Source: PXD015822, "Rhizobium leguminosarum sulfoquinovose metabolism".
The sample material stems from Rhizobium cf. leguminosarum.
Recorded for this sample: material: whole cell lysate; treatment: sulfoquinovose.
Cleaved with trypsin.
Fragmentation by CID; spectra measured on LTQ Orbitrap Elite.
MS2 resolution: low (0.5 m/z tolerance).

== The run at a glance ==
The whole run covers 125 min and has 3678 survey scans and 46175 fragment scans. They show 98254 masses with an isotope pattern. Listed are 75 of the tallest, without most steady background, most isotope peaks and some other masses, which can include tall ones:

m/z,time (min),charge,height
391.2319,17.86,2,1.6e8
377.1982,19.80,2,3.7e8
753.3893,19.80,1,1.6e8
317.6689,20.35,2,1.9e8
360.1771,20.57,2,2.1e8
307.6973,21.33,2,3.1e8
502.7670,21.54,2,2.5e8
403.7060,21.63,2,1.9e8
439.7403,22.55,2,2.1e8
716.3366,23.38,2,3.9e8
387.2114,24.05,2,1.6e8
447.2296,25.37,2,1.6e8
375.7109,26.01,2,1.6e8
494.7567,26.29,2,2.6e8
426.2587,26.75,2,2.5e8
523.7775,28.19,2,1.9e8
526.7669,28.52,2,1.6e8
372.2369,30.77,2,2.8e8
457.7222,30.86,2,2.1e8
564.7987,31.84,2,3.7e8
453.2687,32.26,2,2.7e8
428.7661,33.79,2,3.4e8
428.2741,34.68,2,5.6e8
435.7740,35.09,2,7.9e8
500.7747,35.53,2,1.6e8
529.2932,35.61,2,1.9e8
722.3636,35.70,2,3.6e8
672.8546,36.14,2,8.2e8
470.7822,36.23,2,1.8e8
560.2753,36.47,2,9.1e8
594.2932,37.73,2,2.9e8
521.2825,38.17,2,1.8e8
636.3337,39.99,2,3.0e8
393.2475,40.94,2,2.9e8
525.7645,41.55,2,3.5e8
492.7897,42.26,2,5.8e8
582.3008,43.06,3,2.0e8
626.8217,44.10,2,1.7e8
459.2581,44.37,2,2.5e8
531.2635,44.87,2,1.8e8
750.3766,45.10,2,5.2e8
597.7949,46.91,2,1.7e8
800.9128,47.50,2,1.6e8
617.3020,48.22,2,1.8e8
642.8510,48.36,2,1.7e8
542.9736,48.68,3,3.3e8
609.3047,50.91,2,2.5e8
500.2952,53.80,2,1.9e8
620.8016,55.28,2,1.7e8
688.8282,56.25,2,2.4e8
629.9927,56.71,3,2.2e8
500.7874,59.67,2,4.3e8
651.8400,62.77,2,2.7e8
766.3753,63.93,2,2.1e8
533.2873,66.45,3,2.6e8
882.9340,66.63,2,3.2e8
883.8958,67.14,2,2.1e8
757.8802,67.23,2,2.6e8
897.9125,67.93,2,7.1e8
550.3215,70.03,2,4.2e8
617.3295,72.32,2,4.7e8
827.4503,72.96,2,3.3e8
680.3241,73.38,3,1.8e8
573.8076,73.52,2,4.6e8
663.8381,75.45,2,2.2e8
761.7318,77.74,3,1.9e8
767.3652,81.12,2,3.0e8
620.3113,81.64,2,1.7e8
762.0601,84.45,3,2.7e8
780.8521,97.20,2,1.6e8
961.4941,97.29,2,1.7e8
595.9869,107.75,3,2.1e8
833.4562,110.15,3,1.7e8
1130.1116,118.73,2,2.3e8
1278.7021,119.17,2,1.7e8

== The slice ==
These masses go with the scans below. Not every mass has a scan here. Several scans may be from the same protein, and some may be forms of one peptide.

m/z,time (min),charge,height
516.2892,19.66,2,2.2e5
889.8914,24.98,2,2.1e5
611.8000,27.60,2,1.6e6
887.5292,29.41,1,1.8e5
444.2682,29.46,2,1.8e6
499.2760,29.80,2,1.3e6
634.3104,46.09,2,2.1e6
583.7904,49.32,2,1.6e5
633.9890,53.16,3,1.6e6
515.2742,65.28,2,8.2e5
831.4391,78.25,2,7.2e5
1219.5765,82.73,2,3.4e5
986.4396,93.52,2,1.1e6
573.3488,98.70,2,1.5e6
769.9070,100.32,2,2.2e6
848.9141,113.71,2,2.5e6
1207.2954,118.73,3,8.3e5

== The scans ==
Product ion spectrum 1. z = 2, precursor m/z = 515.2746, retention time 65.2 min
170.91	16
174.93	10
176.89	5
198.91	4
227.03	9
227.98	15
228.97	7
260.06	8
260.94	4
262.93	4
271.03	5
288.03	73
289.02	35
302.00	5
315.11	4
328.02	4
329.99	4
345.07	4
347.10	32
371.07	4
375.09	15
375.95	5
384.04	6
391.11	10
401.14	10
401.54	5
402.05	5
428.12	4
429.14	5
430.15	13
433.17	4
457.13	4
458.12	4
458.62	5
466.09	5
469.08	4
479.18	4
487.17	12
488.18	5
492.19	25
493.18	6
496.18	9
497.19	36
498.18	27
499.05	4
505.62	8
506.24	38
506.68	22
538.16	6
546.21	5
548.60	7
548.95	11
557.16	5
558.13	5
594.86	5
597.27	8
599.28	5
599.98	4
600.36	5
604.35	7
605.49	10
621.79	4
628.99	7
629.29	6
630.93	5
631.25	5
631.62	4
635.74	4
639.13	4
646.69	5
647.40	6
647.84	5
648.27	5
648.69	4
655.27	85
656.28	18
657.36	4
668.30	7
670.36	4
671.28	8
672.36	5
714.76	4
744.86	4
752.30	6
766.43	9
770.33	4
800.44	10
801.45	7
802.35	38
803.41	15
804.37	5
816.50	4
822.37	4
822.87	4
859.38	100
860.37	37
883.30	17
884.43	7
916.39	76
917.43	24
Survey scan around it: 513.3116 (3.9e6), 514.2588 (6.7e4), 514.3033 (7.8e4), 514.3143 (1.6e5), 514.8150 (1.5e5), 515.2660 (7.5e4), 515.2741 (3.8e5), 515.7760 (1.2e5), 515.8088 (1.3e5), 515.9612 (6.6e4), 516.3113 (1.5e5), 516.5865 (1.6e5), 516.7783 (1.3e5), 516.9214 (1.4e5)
Peptide call: LGGFYTMLK
Estimated confidence: 99%
Source protein: Extracellular solute-binding protein (HLI17_15440, A0A7Y2R5I7, Rhizobium laguerreae)
Assigned peaks: [(260.06, "y2"), (391.11, "y3"), (492.19, "y4"), (655.27, "y5"), (802.35, "y6"), (859.38, "y7"), (430.15, "y7++"), (916.39, "y8"), (170.91, "b2"), (227.98, "b3"), (375.09, "b4"), (538.16, "b5"), (639.13, "b6"), (770.33, "b7"), (883.30, "b8"), (752.30, "b7-H2O"), (506.24, "prec-H2O++"), (375.95, "b4 M+1"), (493.18, "y4 M+1"), (656.28, "y5 M+1"), (803.41, "y6 M+1"), (860.37, "y7 M+1"), (884.43, "b8 M+1"), (917.43, "y8 M+1")]

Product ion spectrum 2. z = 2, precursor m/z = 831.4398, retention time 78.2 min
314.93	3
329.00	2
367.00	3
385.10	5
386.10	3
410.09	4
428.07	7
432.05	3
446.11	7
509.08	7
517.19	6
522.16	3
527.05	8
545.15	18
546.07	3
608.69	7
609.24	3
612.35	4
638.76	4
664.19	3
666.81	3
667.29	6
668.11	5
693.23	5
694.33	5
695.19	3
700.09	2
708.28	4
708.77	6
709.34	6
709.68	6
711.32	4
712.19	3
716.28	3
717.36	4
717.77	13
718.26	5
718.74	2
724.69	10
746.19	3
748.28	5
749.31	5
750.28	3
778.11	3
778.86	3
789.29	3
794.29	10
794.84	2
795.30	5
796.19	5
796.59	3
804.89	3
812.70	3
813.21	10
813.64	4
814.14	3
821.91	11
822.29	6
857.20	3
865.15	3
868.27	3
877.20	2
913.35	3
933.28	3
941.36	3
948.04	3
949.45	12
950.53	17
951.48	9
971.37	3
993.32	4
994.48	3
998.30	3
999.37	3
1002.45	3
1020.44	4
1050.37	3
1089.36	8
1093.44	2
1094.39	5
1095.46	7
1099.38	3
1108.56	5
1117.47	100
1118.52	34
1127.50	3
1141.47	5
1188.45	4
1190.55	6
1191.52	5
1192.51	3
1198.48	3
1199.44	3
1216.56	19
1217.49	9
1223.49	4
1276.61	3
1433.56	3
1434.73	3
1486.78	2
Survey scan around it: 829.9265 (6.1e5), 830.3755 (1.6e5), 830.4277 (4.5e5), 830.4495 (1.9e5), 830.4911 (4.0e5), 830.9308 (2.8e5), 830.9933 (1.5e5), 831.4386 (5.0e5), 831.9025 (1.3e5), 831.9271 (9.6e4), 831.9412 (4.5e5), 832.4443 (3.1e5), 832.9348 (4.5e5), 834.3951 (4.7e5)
Peptide call: SSSAIVPSPGDVFATVK
Estimated confidence: 90%
Source protein: Elongation factor G (HLI17_19440, A0A7Y2R714, Rhizobium laguerreae)
Assigned peaks: [(664.19, "y6"), (1020.44, "y10"), (1117.47, "y11"), (1216.56, "y12"), (446.11, "b5"), (545.15, "b6"), (998.30, "b11"), (1002.45, "y10-H2O"), (1198.48, "y12-H2O"), (428.07, "b5-H2O"), (527.05, "b6-H2O"), (711.32, "b8-H2O"), (517.19, "a6"), (546.07, "b6 M+1"), (1118.52, "y11 M+1"), (1217.49, "y12 M+1")]

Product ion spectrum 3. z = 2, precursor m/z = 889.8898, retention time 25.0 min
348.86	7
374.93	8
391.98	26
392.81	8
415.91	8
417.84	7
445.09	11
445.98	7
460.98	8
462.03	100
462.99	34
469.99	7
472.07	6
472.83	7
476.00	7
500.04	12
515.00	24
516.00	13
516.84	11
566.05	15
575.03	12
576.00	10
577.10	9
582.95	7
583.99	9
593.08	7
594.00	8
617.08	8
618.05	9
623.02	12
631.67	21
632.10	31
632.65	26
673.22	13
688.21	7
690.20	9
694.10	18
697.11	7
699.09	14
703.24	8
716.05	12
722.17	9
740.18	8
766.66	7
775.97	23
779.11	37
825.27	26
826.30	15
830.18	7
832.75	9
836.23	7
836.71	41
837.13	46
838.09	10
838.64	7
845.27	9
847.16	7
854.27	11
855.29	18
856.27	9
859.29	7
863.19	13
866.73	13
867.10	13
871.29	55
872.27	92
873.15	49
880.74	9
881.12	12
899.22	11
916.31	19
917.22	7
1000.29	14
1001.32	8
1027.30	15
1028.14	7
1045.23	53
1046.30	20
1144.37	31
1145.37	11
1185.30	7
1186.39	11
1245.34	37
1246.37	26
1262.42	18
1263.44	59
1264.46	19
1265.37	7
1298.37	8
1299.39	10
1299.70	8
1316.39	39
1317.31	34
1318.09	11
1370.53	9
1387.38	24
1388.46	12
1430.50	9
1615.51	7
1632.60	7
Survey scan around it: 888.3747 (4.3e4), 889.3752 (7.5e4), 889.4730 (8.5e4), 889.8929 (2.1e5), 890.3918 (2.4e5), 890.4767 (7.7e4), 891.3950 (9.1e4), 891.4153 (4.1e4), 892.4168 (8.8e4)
Peptide call: NNYAATVEHGGAMNSDK
Estimated confidence: 90%
Close rivals: NNYAATVEHGGTMNGDK (10%)
Another sequence also explains some of the peaks.
Source protein: Extracellular solute-binding protein (HLI17_15440, A0A7Y2R5I7, Rhizobium laguerreae)
Assigned peaks, taking the likeliest candidate: [(348.86, "y3"), (594.00, "y5"), (722.17, "y7"), (779.11, "y8"), (916.31, "y9"), (1045.23, "y10"), (1144.37, "y11"), (1245.34, "y12"), (623.02, "y12++"), (1316.39, "y13"), (1387.38, "y14"), (694.10, "y14++"), (832.75, "y16++"), (391.98, "b3"), (863.19, "b8"), (1000.29, "b9"), (1185.30, "b12"), (593.08, "b12++"), (1430.50, "b14"), (1632.60, "b16"), (899.22, "y9-NH3"), (766.66, "y15-H2O++"), (374.93, "b3-NH3"), (617.08, "b6-H2O"), (618.05, "b6-NH3"), (845.27, "b8-H2O"), (1615.51, "b16-NH3"), (445.09, "b4-H2O or y4-H2O"), (462.99, "y4 or b4"), (1298.37, "b13-H2O or y13-H2O"), (1299.39, "b13-NH3 or y13-NH3"), (880.74, "prec-H2O++"), (392.81, "b3 M+1"), (917.22, "y9 M+1"), (1001.32, "b9 M+1"), (1046.30, "y10 M+1"), (1145.37, "y11 M+1"), (1246.37, "y12 M+1"), (1317.31, "y13 M+1"), (1388.46, "y14 M+1")]

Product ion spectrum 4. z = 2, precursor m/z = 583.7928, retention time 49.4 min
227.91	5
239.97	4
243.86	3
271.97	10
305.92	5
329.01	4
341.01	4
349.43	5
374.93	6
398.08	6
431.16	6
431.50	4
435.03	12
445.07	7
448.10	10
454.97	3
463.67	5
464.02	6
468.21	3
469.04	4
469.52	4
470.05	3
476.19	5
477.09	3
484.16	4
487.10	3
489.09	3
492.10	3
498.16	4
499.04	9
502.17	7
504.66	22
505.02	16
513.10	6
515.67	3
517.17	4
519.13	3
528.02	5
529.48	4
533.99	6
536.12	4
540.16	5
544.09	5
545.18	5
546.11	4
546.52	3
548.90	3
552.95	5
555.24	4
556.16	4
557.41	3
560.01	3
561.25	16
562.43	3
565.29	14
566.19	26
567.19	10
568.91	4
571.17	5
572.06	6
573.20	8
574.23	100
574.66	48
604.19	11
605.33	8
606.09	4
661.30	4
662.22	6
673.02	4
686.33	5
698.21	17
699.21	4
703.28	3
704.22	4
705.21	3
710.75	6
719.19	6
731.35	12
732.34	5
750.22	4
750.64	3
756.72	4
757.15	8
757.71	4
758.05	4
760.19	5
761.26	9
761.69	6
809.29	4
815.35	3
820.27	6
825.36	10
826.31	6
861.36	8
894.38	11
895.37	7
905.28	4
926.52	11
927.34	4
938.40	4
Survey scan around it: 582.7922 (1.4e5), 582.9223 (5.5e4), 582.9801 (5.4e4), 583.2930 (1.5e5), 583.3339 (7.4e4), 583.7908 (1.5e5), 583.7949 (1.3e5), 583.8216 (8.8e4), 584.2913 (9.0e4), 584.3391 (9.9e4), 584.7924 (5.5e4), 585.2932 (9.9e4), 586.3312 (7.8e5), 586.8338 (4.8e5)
Peptide call: SAFYHLWSR
Estimated confidence: 98%
Source protein: Adenylate/guanylate cyclase domain-containing protein (HLI17_25055, A0A7Y2R926, Rhizobium laguerreae)
Assigned peaks: [(448.10, "y3"), (561.25, "y4"), (698.21, "y5"), (861.36, "y6"), (504.66, "y7++"), (469.04, "b4"), (719.19, "b6"), (905.28, "b7"), (574.66, "prec-H2O++"), (562.43, "y4 M+1"), (699.21, "y5 M+1")]

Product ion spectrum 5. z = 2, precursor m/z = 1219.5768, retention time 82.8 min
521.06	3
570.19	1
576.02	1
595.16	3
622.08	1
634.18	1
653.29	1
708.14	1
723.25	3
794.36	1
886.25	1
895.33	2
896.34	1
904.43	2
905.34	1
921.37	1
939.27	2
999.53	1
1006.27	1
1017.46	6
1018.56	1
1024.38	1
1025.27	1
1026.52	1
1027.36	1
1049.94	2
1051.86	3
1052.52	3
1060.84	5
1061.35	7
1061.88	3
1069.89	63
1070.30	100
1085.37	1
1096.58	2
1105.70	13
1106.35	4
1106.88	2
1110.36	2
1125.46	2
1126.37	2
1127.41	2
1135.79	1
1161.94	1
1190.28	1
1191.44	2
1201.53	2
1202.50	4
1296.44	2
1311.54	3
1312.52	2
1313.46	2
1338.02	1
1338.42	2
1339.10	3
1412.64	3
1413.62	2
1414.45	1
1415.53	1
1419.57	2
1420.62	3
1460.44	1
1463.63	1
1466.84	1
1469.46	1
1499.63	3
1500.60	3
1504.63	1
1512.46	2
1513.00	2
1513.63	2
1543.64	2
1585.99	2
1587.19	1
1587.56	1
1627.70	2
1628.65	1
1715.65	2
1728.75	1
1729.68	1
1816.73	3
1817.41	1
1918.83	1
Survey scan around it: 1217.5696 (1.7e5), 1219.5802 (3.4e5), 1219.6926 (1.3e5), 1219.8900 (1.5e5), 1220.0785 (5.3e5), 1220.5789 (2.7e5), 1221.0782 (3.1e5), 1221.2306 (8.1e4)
Peptide call: DIAPPESTQSTWTETATTFAAGR
Estimated confidence: 99%
Source protein: Extracellular solute-binding protein (HLI17_15440, A0A7Y2R5I7, Rhizobium laguerreae)
Assigned peaks: [(521.06, "y5"), (723.25, "y7"), (1125.46, "y11"), (1311.54, "y12"), (1412.64, "y13"), (1499.63, "y14"), (1070.30, "y20++"), (1105.70, "y21++"), (1543.64, "b14"), (1816.73, "b17"), (1096.58, "y21-H2O++"), (595.16, "a6"), (1312.52, "y12 M+1"), (1413.62, "y13 M+1"), (1500.60, "y14 M+1")]

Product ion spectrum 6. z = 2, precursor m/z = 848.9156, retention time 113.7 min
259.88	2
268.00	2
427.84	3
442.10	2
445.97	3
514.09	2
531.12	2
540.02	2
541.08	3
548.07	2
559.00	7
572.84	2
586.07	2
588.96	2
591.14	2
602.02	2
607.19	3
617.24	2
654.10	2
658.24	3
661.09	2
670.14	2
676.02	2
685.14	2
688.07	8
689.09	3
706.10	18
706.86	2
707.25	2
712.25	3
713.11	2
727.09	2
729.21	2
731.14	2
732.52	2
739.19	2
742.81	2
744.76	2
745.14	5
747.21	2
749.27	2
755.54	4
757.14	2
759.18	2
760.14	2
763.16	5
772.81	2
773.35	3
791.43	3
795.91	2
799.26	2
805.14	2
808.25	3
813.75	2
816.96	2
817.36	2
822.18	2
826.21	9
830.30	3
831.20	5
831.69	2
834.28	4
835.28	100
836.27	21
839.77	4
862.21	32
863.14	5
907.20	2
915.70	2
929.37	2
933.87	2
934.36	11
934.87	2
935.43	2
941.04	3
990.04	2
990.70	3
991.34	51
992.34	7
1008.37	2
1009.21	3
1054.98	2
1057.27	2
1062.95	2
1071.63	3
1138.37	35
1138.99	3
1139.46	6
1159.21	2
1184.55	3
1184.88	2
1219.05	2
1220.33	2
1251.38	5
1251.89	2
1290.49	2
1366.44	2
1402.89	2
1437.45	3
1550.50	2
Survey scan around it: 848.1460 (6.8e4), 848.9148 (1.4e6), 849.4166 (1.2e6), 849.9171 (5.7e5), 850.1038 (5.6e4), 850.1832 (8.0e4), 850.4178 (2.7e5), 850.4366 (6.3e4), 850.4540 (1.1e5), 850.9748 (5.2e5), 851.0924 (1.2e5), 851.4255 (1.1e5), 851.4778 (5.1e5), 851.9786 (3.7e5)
Peptide call: DASGDLFGVPMEAFLK
Estimated confidence: 99%
Source protein: Extracellular solute-binding protein (HLI17_15440, A0A7Y2R5I7, Rhizobium laguerreae)
Assigned peaks: [(259.88, "y2"), (607.19, "y5"), (835.28, "y7"), (934.36, "y8"), (991.34, "y9"), (1138.37, "y10"), (712.25, "y13++"), (791.43, "y15++"), (445.97, "b5"), (559.00, "b6"), (706.10, "b7"), (763.16, "b8"), (862.21, "b9"), (1437.45, "b14"), (1550.50, "b15"), (541.08, "b6-H2O"), (688.07, "b7-H2O"), (745.14, "b8-H2O"), (531.12, "a6"), (834.28, "a9"), (839.77, "prec-H2O++"), (836.27, "y7 M+1"), (863.14, "b9 M+1"), (992.34, "y9 M+1")]

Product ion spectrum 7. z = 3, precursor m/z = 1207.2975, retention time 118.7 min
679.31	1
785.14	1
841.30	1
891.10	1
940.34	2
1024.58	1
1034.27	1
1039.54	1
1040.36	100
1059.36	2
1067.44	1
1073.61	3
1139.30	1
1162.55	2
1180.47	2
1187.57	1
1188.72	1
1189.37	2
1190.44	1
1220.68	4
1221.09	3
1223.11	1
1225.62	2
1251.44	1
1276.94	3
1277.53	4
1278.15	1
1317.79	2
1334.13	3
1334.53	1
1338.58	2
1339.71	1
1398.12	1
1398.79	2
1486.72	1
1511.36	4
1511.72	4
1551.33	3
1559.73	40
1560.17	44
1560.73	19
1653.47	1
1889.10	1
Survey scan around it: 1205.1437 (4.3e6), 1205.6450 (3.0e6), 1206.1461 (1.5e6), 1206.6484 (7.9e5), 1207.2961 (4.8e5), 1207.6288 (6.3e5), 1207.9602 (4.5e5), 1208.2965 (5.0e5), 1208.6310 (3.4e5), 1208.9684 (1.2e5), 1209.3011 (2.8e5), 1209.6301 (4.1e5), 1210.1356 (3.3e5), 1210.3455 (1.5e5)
Peptide call: ISDSVPPEEIIPLLNDYSEAVITAIHESGGNVLK
Estimated confidence: 90%
Source protein: Adenylate/guanylate cyclase domain-containing protein (HLI17_25055, A0A7Y2R926, Rhizobium laguerreae)
Assigned peaks: [(1225.62, "y12"), (1220.68, "y23++"), (1276.94, "y24++"), (1334.13, "y25++"), (1511.36, "y28++"), (1560.17, "y29++"), (1040.36, "y29+++"), (1067.44, "b10"), (1277.53, "b12")]

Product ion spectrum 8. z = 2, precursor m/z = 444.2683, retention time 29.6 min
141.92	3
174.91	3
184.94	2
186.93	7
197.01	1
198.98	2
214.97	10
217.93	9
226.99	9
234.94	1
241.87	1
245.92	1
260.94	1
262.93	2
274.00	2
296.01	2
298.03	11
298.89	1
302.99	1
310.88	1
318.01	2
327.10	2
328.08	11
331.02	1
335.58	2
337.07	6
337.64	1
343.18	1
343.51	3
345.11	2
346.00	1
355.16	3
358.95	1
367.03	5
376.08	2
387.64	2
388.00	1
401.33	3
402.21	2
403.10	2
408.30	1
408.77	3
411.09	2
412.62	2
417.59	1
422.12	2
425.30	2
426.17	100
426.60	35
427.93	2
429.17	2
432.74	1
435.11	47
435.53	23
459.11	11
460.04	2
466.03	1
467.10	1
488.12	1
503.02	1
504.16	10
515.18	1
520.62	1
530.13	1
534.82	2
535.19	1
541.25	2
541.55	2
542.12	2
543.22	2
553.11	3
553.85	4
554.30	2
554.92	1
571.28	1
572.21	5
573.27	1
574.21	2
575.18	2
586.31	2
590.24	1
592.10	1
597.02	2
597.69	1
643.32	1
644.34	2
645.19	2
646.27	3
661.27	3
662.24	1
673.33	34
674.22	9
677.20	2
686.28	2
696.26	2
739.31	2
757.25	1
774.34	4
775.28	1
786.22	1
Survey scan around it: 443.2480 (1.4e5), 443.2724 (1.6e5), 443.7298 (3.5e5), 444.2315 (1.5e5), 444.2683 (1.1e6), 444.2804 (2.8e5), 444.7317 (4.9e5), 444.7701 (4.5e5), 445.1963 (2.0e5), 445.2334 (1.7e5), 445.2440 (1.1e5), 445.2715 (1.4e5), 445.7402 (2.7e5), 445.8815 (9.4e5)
Peptide call: LTTLNAVR
Estimated confidence: 95%
Source protein: Adenylate/guanylate cyclase domain-containing protein (HLI17_25055, A0A7Y2R926, Rhizobium laguerreae)
Assigned peaks: [(174.91, "y1"), (274.00, "y2"), (345.11, "y3"), (459.11, "y4"), (572.21, "y5"), (673.33, "y6"), (337.07, "y6++"), (774.34, "y7"), (387.64, "y7++"), (214.97, "b2"), (429.17, "b4"), (298.03, "b3-H2O"), (186.93, "a2"), (328.08, "y3-NH3 or y6-H2O++"), (435.11, "prec-H2O++"), (460.04, "y4 M+1"), (573.27, "y5 M+1"), (674.22, "y6 M+1"), (775.28, "y7 M+1")]

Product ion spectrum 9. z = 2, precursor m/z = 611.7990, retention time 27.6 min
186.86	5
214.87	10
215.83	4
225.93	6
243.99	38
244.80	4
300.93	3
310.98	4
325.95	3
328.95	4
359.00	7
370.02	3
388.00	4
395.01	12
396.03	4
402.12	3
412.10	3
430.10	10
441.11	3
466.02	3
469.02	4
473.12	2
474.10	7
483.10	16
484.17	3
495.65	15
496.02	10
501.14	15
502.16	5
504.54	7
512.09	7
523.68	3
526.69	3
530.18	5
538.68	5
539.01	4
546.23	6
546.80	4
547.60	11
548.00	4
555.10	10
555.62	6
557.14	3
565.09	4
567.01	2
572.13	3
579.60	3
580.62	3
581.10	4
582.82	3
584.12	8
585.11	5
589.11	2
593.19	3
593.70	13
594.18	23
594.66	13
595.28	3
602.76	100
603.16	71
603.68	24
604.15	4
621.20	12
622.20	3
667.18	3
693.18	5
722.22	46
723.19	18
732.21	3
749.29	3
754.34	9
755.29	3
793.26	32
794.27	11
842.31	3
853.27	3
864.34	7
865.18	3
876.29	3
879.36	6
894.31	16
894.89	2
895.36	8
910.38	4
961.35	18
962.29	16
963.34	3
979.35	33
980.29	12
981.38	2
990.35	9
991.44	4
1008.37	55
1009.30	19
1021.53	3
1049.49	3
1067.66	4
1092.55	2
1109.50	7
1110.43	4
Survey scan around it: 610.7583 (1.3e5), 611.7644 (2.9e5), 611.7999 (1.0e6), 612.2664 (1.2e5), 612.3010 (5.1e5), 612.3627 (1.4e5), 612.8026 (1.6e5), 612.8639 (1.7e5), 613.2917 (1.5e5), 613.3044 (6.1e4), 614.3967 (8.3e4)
Peptide call: ITNTATFDDPK
Estimated confidence: 99%
Source protein: Extracellular solute-binding protein (HLI17_15440, A0A7Y2R5I7, Rhizobium laguerreae)
Assigned peaks: [(243.99, "y2"), (359.00, "y3"), (474.10, "y4"), (621.20, "y5"), (722.22, "y6"), (793.26, "y7"), (894.31, "y8"), (1008.37, "y9"), (1109.50, "y10"), (555.10, "y10++"), (430.10, "b4"), (501.14, "b5"), (749.29, "b7"), (864.34, "b8"), (979.35, "b9"), (876.29, "y8-H2O"), (990.35, "y9-H2O"), (495.65, "y9-H2O++"), (412.10, "b4-H2O"), (483.10, "b5-H2O"), (584.12, "b6-H2O"), (732.21, "b7-NH3"), (961.35, "b9-H2O"), (402.12, "a4"), (602.76, "prec-H2O++"), (502.16, "b5 M+1"), (622.20, "y5 M+1"), (723.19, "y6 M+1"), (794.27, "y7 M+1"), (865.18, "b8 M+1"), (980.29, "b9 M+1"), (991.44, "y9-H2O M+1"), (1009.30, "y9 M+1"), (1110.43, "y10 M+1")]

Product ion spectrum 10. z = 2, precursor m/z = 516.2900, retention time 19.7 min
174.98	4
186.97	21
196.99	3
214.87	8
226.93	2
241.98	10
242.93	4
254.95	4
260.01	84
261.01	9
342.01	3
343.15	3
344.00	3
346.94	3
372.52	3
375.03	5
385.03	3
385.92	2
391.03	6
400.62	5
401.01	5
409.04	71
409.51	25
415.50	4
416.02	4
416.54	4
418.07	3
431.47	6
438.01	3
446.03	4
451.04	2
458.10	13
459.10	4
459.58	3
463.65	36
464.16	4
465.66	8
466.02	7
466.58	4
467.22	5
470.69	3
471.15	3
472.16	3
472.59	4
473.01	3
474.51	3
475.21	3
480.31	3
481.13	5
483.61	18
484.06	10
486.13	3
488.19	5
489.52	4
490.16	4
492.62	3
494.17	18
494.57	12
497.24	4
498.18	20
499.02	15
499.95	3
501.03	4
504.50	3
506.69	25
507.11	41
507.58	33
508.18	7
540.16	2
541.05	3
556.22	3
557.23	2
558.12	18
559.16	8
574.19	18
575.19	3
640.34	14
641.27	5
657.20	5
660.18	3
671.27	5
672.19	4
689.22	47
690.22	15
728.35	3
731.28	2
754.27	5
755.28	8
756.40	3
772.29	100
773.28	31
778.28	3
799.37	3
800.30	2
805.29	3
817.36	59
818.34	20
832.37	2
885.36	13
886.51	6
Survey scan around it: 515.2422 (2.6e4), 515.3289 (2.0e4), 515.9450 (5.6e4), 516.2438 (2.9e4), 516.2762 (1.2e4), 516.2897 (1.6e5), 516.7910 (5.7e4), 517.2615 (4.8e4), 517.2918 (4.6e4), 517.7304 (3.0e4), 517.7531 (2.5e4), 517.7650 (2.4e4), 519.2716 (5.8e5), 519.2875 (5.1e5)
Peptide call: TLKDQADLK
Estimated confidence: 99%
Source protein: Extracellular solute-binding protein (HLI17_15440, A0A7Y2R5I7, Rhizobium laguerreae)
Assigned peaks: [(260.01, "y2"), (375.03, "y3"), (574.19, "y5"), (689.22, "y6"), (817.36, "y7"), (409.04, "y7++"), (465.66, "y8++"), (458.10, "b4"), (657.20, "b6"), (772.29, "b7"), (885.36, "b8"), (241.98, "y2-H2O"), (556.22, "y5-H2O"), (671.27, "y6-H2O"), (196.99, "b2-H2O"), (754.27, "b7-H2O"), (755.28, "b7-NH3"), (186.97, "a2"), (507.11, "prec-H2O++"), (459.10, "b4 M+1"), (575.19, "y5 M+1"), (690.22, "y6 M+1"), (756.40, "b7-NH3 M+1"), (773.28, "b7 M+1"), (818.34, "y7 M+1"), (886.51, "b8 M+1")]

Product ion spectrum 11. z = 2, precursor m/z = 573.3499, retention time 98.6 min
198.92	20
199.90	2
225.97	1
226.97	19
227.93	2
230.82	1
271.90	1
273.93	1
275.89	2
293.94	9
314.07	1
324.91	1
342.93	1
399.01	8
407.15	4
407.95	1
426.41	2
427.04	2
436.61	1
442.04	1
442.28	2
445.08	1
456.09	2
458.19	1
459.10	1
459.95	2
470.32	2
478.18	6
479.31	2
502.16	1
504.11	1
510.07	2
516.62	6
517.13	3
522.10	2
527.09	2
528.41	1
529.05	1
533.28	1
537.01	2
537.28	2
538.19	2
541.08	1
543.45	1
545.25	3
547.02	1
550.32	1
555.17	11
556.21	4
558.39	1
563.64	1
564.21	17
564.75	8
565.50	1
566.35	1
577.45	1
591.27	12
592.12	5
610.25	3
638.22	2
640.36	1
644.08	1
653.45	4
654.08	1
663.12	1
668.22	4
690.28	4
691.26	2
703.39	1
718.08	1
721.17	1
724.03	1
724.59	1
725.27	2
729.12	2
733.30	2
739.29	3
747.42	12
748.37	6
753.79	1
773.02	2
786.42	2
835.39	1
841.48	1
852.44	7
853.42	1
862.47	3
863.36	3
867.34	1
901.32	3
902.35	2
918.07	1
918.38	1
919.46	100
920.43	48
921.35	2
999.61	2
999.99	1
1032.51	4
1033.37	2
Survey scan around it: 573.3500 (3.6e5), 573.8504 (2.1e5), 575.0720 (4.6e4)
Peptide call: LIGDGVLAIFK
Estimated confidence: 99%
Source protein: Adenylate/guanylate cyclase domain-containing protein (HLI17_25055, A0A7Y2R926, Rhizobium laguerreae)
Assigned peaks: [(293.94, "y2"), (407.15, "y3"), (478.18, "y4"), (591.27, "y5"), (690.28, "y6"), (747.42, "y7"), (862.47, "y8"), (919.46, "y9"), (1032.51, "y10"), (516.62, "y10++"), (226.97, "b2"), (399.01, "b4"), (555.17, "b6"), (668.22, "b7"), (739.29, "b8"), (852.44, "b9"), (901.32, "y9-H2O"), (198.92, "a2"), (564.21, "prec-H2O++"), (407.95, "y3 M+1"), (479.31, "y4 M+1"), (556.21, "b6 M+1"), (592.12, "y5 M+1"), (691.26, "y6 M+1"), (748.37, "y7 M+1"), (853.42, "b9 M+1"), (920.43, "y9 M+1"), (1033.37, "y10 M+1")]

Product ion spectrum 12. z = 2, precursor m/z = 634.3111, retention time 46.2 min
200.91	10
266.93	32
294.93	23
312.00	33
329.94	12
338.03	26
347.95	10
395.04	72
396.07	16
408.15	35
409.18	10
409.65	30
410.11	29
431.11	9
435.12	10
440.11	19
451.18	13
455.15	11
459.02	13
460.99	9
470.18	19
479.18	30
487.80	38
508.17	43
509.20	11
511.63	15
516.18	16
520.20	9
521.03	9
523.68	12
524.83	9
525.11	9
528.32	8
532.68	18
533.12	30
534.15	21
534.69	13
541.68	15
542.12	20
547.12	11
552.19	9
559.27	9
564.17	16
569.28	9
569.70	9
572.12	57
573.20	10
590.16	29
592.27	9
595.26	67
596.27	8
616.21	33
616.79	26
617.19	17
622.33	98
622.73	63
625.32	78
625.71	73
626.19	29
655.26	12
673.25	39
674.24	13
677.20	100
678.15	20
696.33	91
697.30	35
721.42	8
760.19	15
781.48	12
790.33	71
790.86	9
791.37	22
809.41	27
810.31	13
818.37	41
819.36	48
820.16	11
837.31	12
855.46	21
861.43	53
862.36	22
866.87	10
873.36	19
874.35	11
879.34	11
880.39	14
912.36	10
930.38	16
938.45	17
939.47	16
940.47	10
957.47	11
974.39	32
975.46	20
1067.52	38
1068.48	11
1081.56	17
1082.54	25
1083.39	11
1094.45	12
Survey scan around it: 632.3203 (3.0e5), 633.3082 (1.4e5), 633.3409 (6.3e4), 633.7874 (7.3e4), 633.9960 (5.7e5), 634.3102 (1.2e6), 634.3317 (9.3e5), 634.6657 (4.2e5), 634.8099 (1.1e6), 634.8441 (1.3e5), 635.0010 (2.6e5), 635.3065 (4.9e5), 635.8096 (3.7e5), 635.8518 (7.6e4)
Peptide call: AEEELTSLGYR
Estimated confidence: 99%
Source protein: Extracellular solute-binding protein (HLI17_15440, A0A7Y2R5I7, Rhizobium laguerreae)
Assigned peaks: [(338.03, "y2"), (395.04, "y3"), (508.17, "y4"), (595.26, "y5"), (696.33, "y6"), (809.41, "y7"), (938.45, "y8"), (1067.52, "y9"), (200.91, "b2"), (329.94, "b3"), (459.02, "b4"), (572.12, "b5"), (673.25, "b6"), (760.19, "b7"), (873.36, "b8"), (930.38, "b9"), (312.00, "b3-H2O"), (655.26, "b6-H2O"), (912.36, "b9-H2O"), (431.11, "a4"), (625.32, "prec-H2O++"), (396.07, "y3 M+1"), (509.20, "y4 M+1"), (573.20, "b5 M+1"), (596.27, "y5 M+1"), (674.24, "b6 M+1"), (697.30, "y6 M+1"), (810.31, "y7 M+1"), (874.35, "b8 M+1"), (1068.48, "y9 M+1")]

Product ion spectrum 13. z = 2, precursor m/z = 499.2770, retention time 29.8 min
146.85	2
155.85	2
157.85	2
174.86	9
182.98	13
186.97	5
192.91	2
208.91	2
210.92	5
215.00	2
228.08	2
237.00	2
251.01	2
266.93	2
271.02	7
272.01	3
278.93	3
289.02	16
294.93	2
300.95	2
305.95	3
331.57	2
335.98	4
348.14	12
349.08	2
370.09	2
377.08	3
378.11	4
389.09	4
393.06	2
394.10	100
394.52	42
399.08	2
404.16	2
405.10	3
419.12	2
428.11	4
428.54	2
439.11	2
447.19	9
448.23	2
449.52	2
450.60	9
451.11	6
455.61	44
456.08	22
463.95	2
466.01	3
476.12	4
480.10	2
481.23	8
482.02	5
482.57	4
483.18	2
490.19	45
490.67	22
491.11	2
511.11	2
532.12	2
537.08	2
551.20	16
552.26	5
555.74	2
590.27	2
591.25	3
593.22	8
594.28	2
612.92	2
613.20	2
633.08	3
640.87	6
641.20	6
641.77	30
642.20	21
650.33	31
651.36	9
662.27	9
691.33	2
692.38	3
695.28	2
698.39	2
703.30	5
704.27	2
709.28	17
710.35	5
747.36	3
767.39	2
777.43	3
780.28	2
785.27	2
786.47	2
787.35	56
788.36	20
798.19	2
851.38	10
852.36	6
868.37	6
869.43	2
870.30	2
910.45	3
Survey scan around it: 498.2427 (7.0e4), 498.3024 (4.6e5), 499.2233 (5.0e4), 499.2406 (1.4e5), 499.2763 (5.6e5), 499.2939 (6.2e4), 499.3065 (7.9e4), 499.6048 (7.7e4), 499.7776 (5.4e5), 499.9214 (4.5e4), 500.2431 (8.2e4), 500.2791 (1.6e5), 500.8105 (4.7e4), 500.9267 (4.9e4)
Peptide call: unknown

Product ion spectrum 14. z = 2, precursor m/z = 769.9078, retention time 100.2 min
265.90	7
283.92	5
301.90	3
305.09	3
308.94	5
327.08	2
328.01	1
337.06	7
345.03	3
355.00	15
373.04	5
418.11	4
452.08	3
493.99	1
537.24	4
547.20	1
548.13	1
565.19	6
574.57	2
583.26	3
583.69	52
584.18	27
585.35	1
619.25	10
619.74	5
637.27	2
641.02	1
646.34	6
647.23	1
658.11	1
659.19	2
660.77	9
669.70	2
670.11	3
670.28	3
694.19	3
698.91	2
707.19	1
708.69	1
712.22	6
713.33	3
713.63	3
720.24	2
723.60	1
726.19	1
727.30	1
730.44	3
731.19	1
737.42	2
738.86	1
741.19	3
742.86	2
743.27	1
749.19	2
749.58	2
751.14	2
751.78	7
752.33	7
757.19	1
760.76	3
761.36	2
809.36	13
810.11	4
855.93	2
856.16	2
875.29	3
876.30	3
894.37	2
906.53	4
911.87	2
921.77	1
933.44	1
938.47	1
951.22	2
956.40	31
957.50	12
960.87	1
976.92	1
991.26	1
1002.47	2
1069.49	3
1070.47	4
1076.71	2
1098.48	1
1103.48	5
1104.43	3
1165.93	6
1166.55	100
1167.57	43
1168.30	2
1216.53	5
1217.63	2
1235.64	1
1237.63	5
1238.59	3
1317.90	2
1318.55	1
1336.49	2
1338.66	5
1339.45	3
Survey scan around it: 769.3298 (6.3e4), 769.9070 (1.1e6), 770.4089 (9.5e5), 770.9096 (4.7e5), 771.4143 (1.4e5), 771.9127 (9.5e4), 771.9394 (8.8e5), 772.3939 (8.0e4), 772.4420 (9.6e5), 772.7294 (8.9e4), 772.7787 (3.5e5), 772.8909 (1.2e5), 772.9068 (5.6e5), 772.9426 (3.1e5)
Peptide call: EATAPIFYDILTGK
Estimated confidence: 99%
Source protein: Extracellular solute-binding protein (HLI17_15440, A0A7Y2R5I7, Rhizobium laguerreae)
Assigned peaks: [(305.09, "y3"), (418.11, "y4"), (646.34, "y6"), (809.36, "y7"), (956.40, "y8"), (1069.49, "y9"), (1166.55, "y10"), (583.69, "y10++"), (1237.63, "y11"), (619.25, "y11++"), (1338.66, "y12"), (373.04, "b4"), (583.26, "b6"), (730.44, "b7"), (660.77, "y12-H2O++"), (355.00, "b4-H2O"), (452.08, "b5-H2O"), (565.19, "b6-H2O"), (712.22, "b7-H2O"), (875.29, "b8-H2O"), (1103.48, "b10-H2O"), (1216.53, "b11-H2O"), (345.03, "a4"), (647.23, "y6 M+1"), (713.33, "b7-H2O M+1"), (957.50, "y8 M+1"), (1104.43, "b10-H2O M+1"), (1167.57, "y10 M+1"), (1217.63, "b11-H2O M+1"), (1238.59, "y11 M+1")]

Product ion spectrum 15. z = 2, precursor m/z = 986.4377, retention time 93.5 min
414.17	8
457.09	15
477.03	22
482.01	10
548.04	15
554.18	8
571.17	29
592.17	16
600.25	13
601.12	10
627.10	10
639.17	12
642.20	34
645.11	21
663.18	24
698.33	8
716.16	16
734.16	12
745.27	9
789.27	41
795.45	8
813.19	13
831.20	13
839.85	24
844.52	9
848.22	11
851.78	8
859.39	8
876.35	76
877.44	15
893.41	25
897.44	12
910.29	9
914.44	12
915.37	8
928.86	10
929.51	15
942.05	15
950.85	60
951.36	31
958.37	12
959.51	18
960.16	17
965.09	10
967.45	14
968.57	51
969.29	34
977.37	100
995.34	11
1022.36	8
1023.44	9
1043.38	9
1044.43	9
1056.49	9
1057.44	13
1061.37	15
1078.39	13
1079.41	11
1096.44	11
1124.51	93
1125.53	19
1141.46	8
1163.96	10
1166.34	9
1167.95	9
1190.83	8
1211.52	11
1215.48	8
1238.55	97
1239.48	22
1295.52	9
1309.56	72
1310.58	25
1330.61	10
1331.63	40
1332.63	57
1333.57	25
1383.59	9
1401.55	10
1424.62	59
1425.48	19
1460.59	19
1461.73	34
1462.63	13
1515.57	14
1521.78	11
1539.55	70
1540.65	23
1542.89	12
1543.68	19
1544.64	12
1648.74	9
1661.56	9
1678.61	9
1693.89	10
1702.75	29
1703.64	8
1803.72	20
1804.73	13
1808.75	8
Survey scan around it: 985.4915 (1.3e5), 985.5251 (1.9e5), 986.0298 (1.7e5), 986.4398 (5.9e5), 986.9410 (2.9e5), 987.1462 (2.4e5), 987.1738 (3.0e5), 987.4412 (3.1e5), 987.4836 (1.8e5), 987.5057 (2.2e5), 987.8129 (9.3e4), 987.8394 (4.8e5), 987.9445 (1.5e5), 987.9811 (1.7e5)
Peptide call: APTYDDANFTSFANYFK
Estimated confidence: 99%
Source protein: Extracellular solute-binding protein (HLI17_15440, A0A7Y2R5I7, Rhizobium laguerreae)
Assigned peaks: [(457.09, "y3"), (571.17, "y4"), (642.20, "y5"), (789.27, "y6"), (876.35, "y7"), (1124.51, "y9"), (1238.55, "y10"), (1309.56, "y11"), (1424.62, "y12"), (1539.55, "y13"), (1702.75, "y14"), (851.78, "y14++"), (1803.72, "y15"), (950.85, "y16++"), (548.04, "b5"), (663.18, "b6"), (734.16, "b7"), (848.22, "b8"), (995.34, "b9"), (1096.44, "b10"), (1330.61, "b12"), (1401.55, "b13"), (1515.57, "b14"), (1678.61, "b15"), (645.11, "b6-H2O"), (716.16, "b7-H2O"), (831.20, "b8-NH3"), (1078.39, "b10-H2O"), (1383.59, "b13-H2O"), (1661.56, "b15-NH3"), (1808.75, "b16-NH3"), (877.44, "y7 M+1"), (1125.53, "y9 M+1"), (1239.48, "y10 M+1"), (1310.58, "y11 M+1"), (1425.48, "y12 M+1"), (1540.65, "y13 M+1"), (1703.64, "y14 M+1"), (1804.73, "y15 M+1")]

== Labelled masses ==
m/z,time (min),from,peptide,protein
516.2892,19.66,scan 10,TLKDQADLK,Extracellular solute-binding protein (A0A7Y2R5I7)
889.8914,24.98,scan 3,NNYAATVEHGGAMNSDK,Extracellular solute-binding protein (A0A7Y2R5I7)
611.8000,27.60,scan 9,ITNTATFDDPK,Extracellular solute-binding protein (A0A7Y2R5I7)
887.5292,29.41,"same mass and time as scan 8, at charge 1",LTTLNAVR,Adenylate/guanylate cyclase domain-containing protein (A0A7Y2R926)
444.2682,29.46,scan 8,LTTLNAVR,Adenylate/guanylate cyclase domain-containing protein (A0A7Y2R926)
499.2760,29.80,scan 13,unlabelled,-
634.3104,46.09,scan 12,AEEELTSLGYR,Extracellular solute-binding protein (A0A7Y2R5I7)
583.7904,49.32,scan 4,SAFYHLWSR,Adenylate/guanylate cyclase domain-containing protein (A0A7Y2R926)
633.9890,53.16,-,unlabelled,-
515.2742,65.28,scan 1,LGGFYTMLK,Extracellular solute-binding protein (A0A7Y2R5I7)
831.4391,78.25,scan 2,SSSAIVPSPGDVFATVK,Elongation factor G (A0A7Y2R714)
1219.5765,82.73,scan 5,DIAPPESTQSTWTETATTFAAGR,Extracellular solute-binding protein (A0A7Y2R5I7)
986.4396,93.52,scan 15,APTYDDANFTSFANYFK,Extracellular solute-binding protein (A0A7Y2R5I7)
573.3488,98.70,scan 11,LIGDGVLAIFK,Adenylate/guanylate cyclase domain-containing protein (A0A7Y2R926)
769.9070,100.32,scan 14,EATAPIFYDILTGK,Extracellular solute-binding protein (A0A7Y2R5I7)
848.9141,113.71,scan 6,DASGDLFGVPMEAFLK,Extracellular solute-binding protein (A0A7Y2R5I7)
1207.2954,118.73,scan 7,ISDSVPPEEIIPLLNDYSEAVITAIHESGGNVLK,Adenylate/guanylate cyclase domain-containing protein (A0A7Y2R926)

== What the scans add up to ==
- Scans 1, 3, 5, 6, 9, 10, 12, 14 and 15: 9 peptides of Extracellular solute-binding protein (HLI17_15440, A0A7Y2R5I7, Rhizobium laguerreae). These scans cover residues 119-160, 250-266, 279-301, 393-403, 411-419, 439-452 and 466-476 of its 477 residues.
- Scans 4, 7, 8 and 11: 4 peptides of Adenylate/guanylate cyclase domain-containing protein (HLI17_25055, A0A7Y2R926, Rhizobium laguerreae). These scans cover residues 89-97, 231-275 and 297-304 of its 405 residues.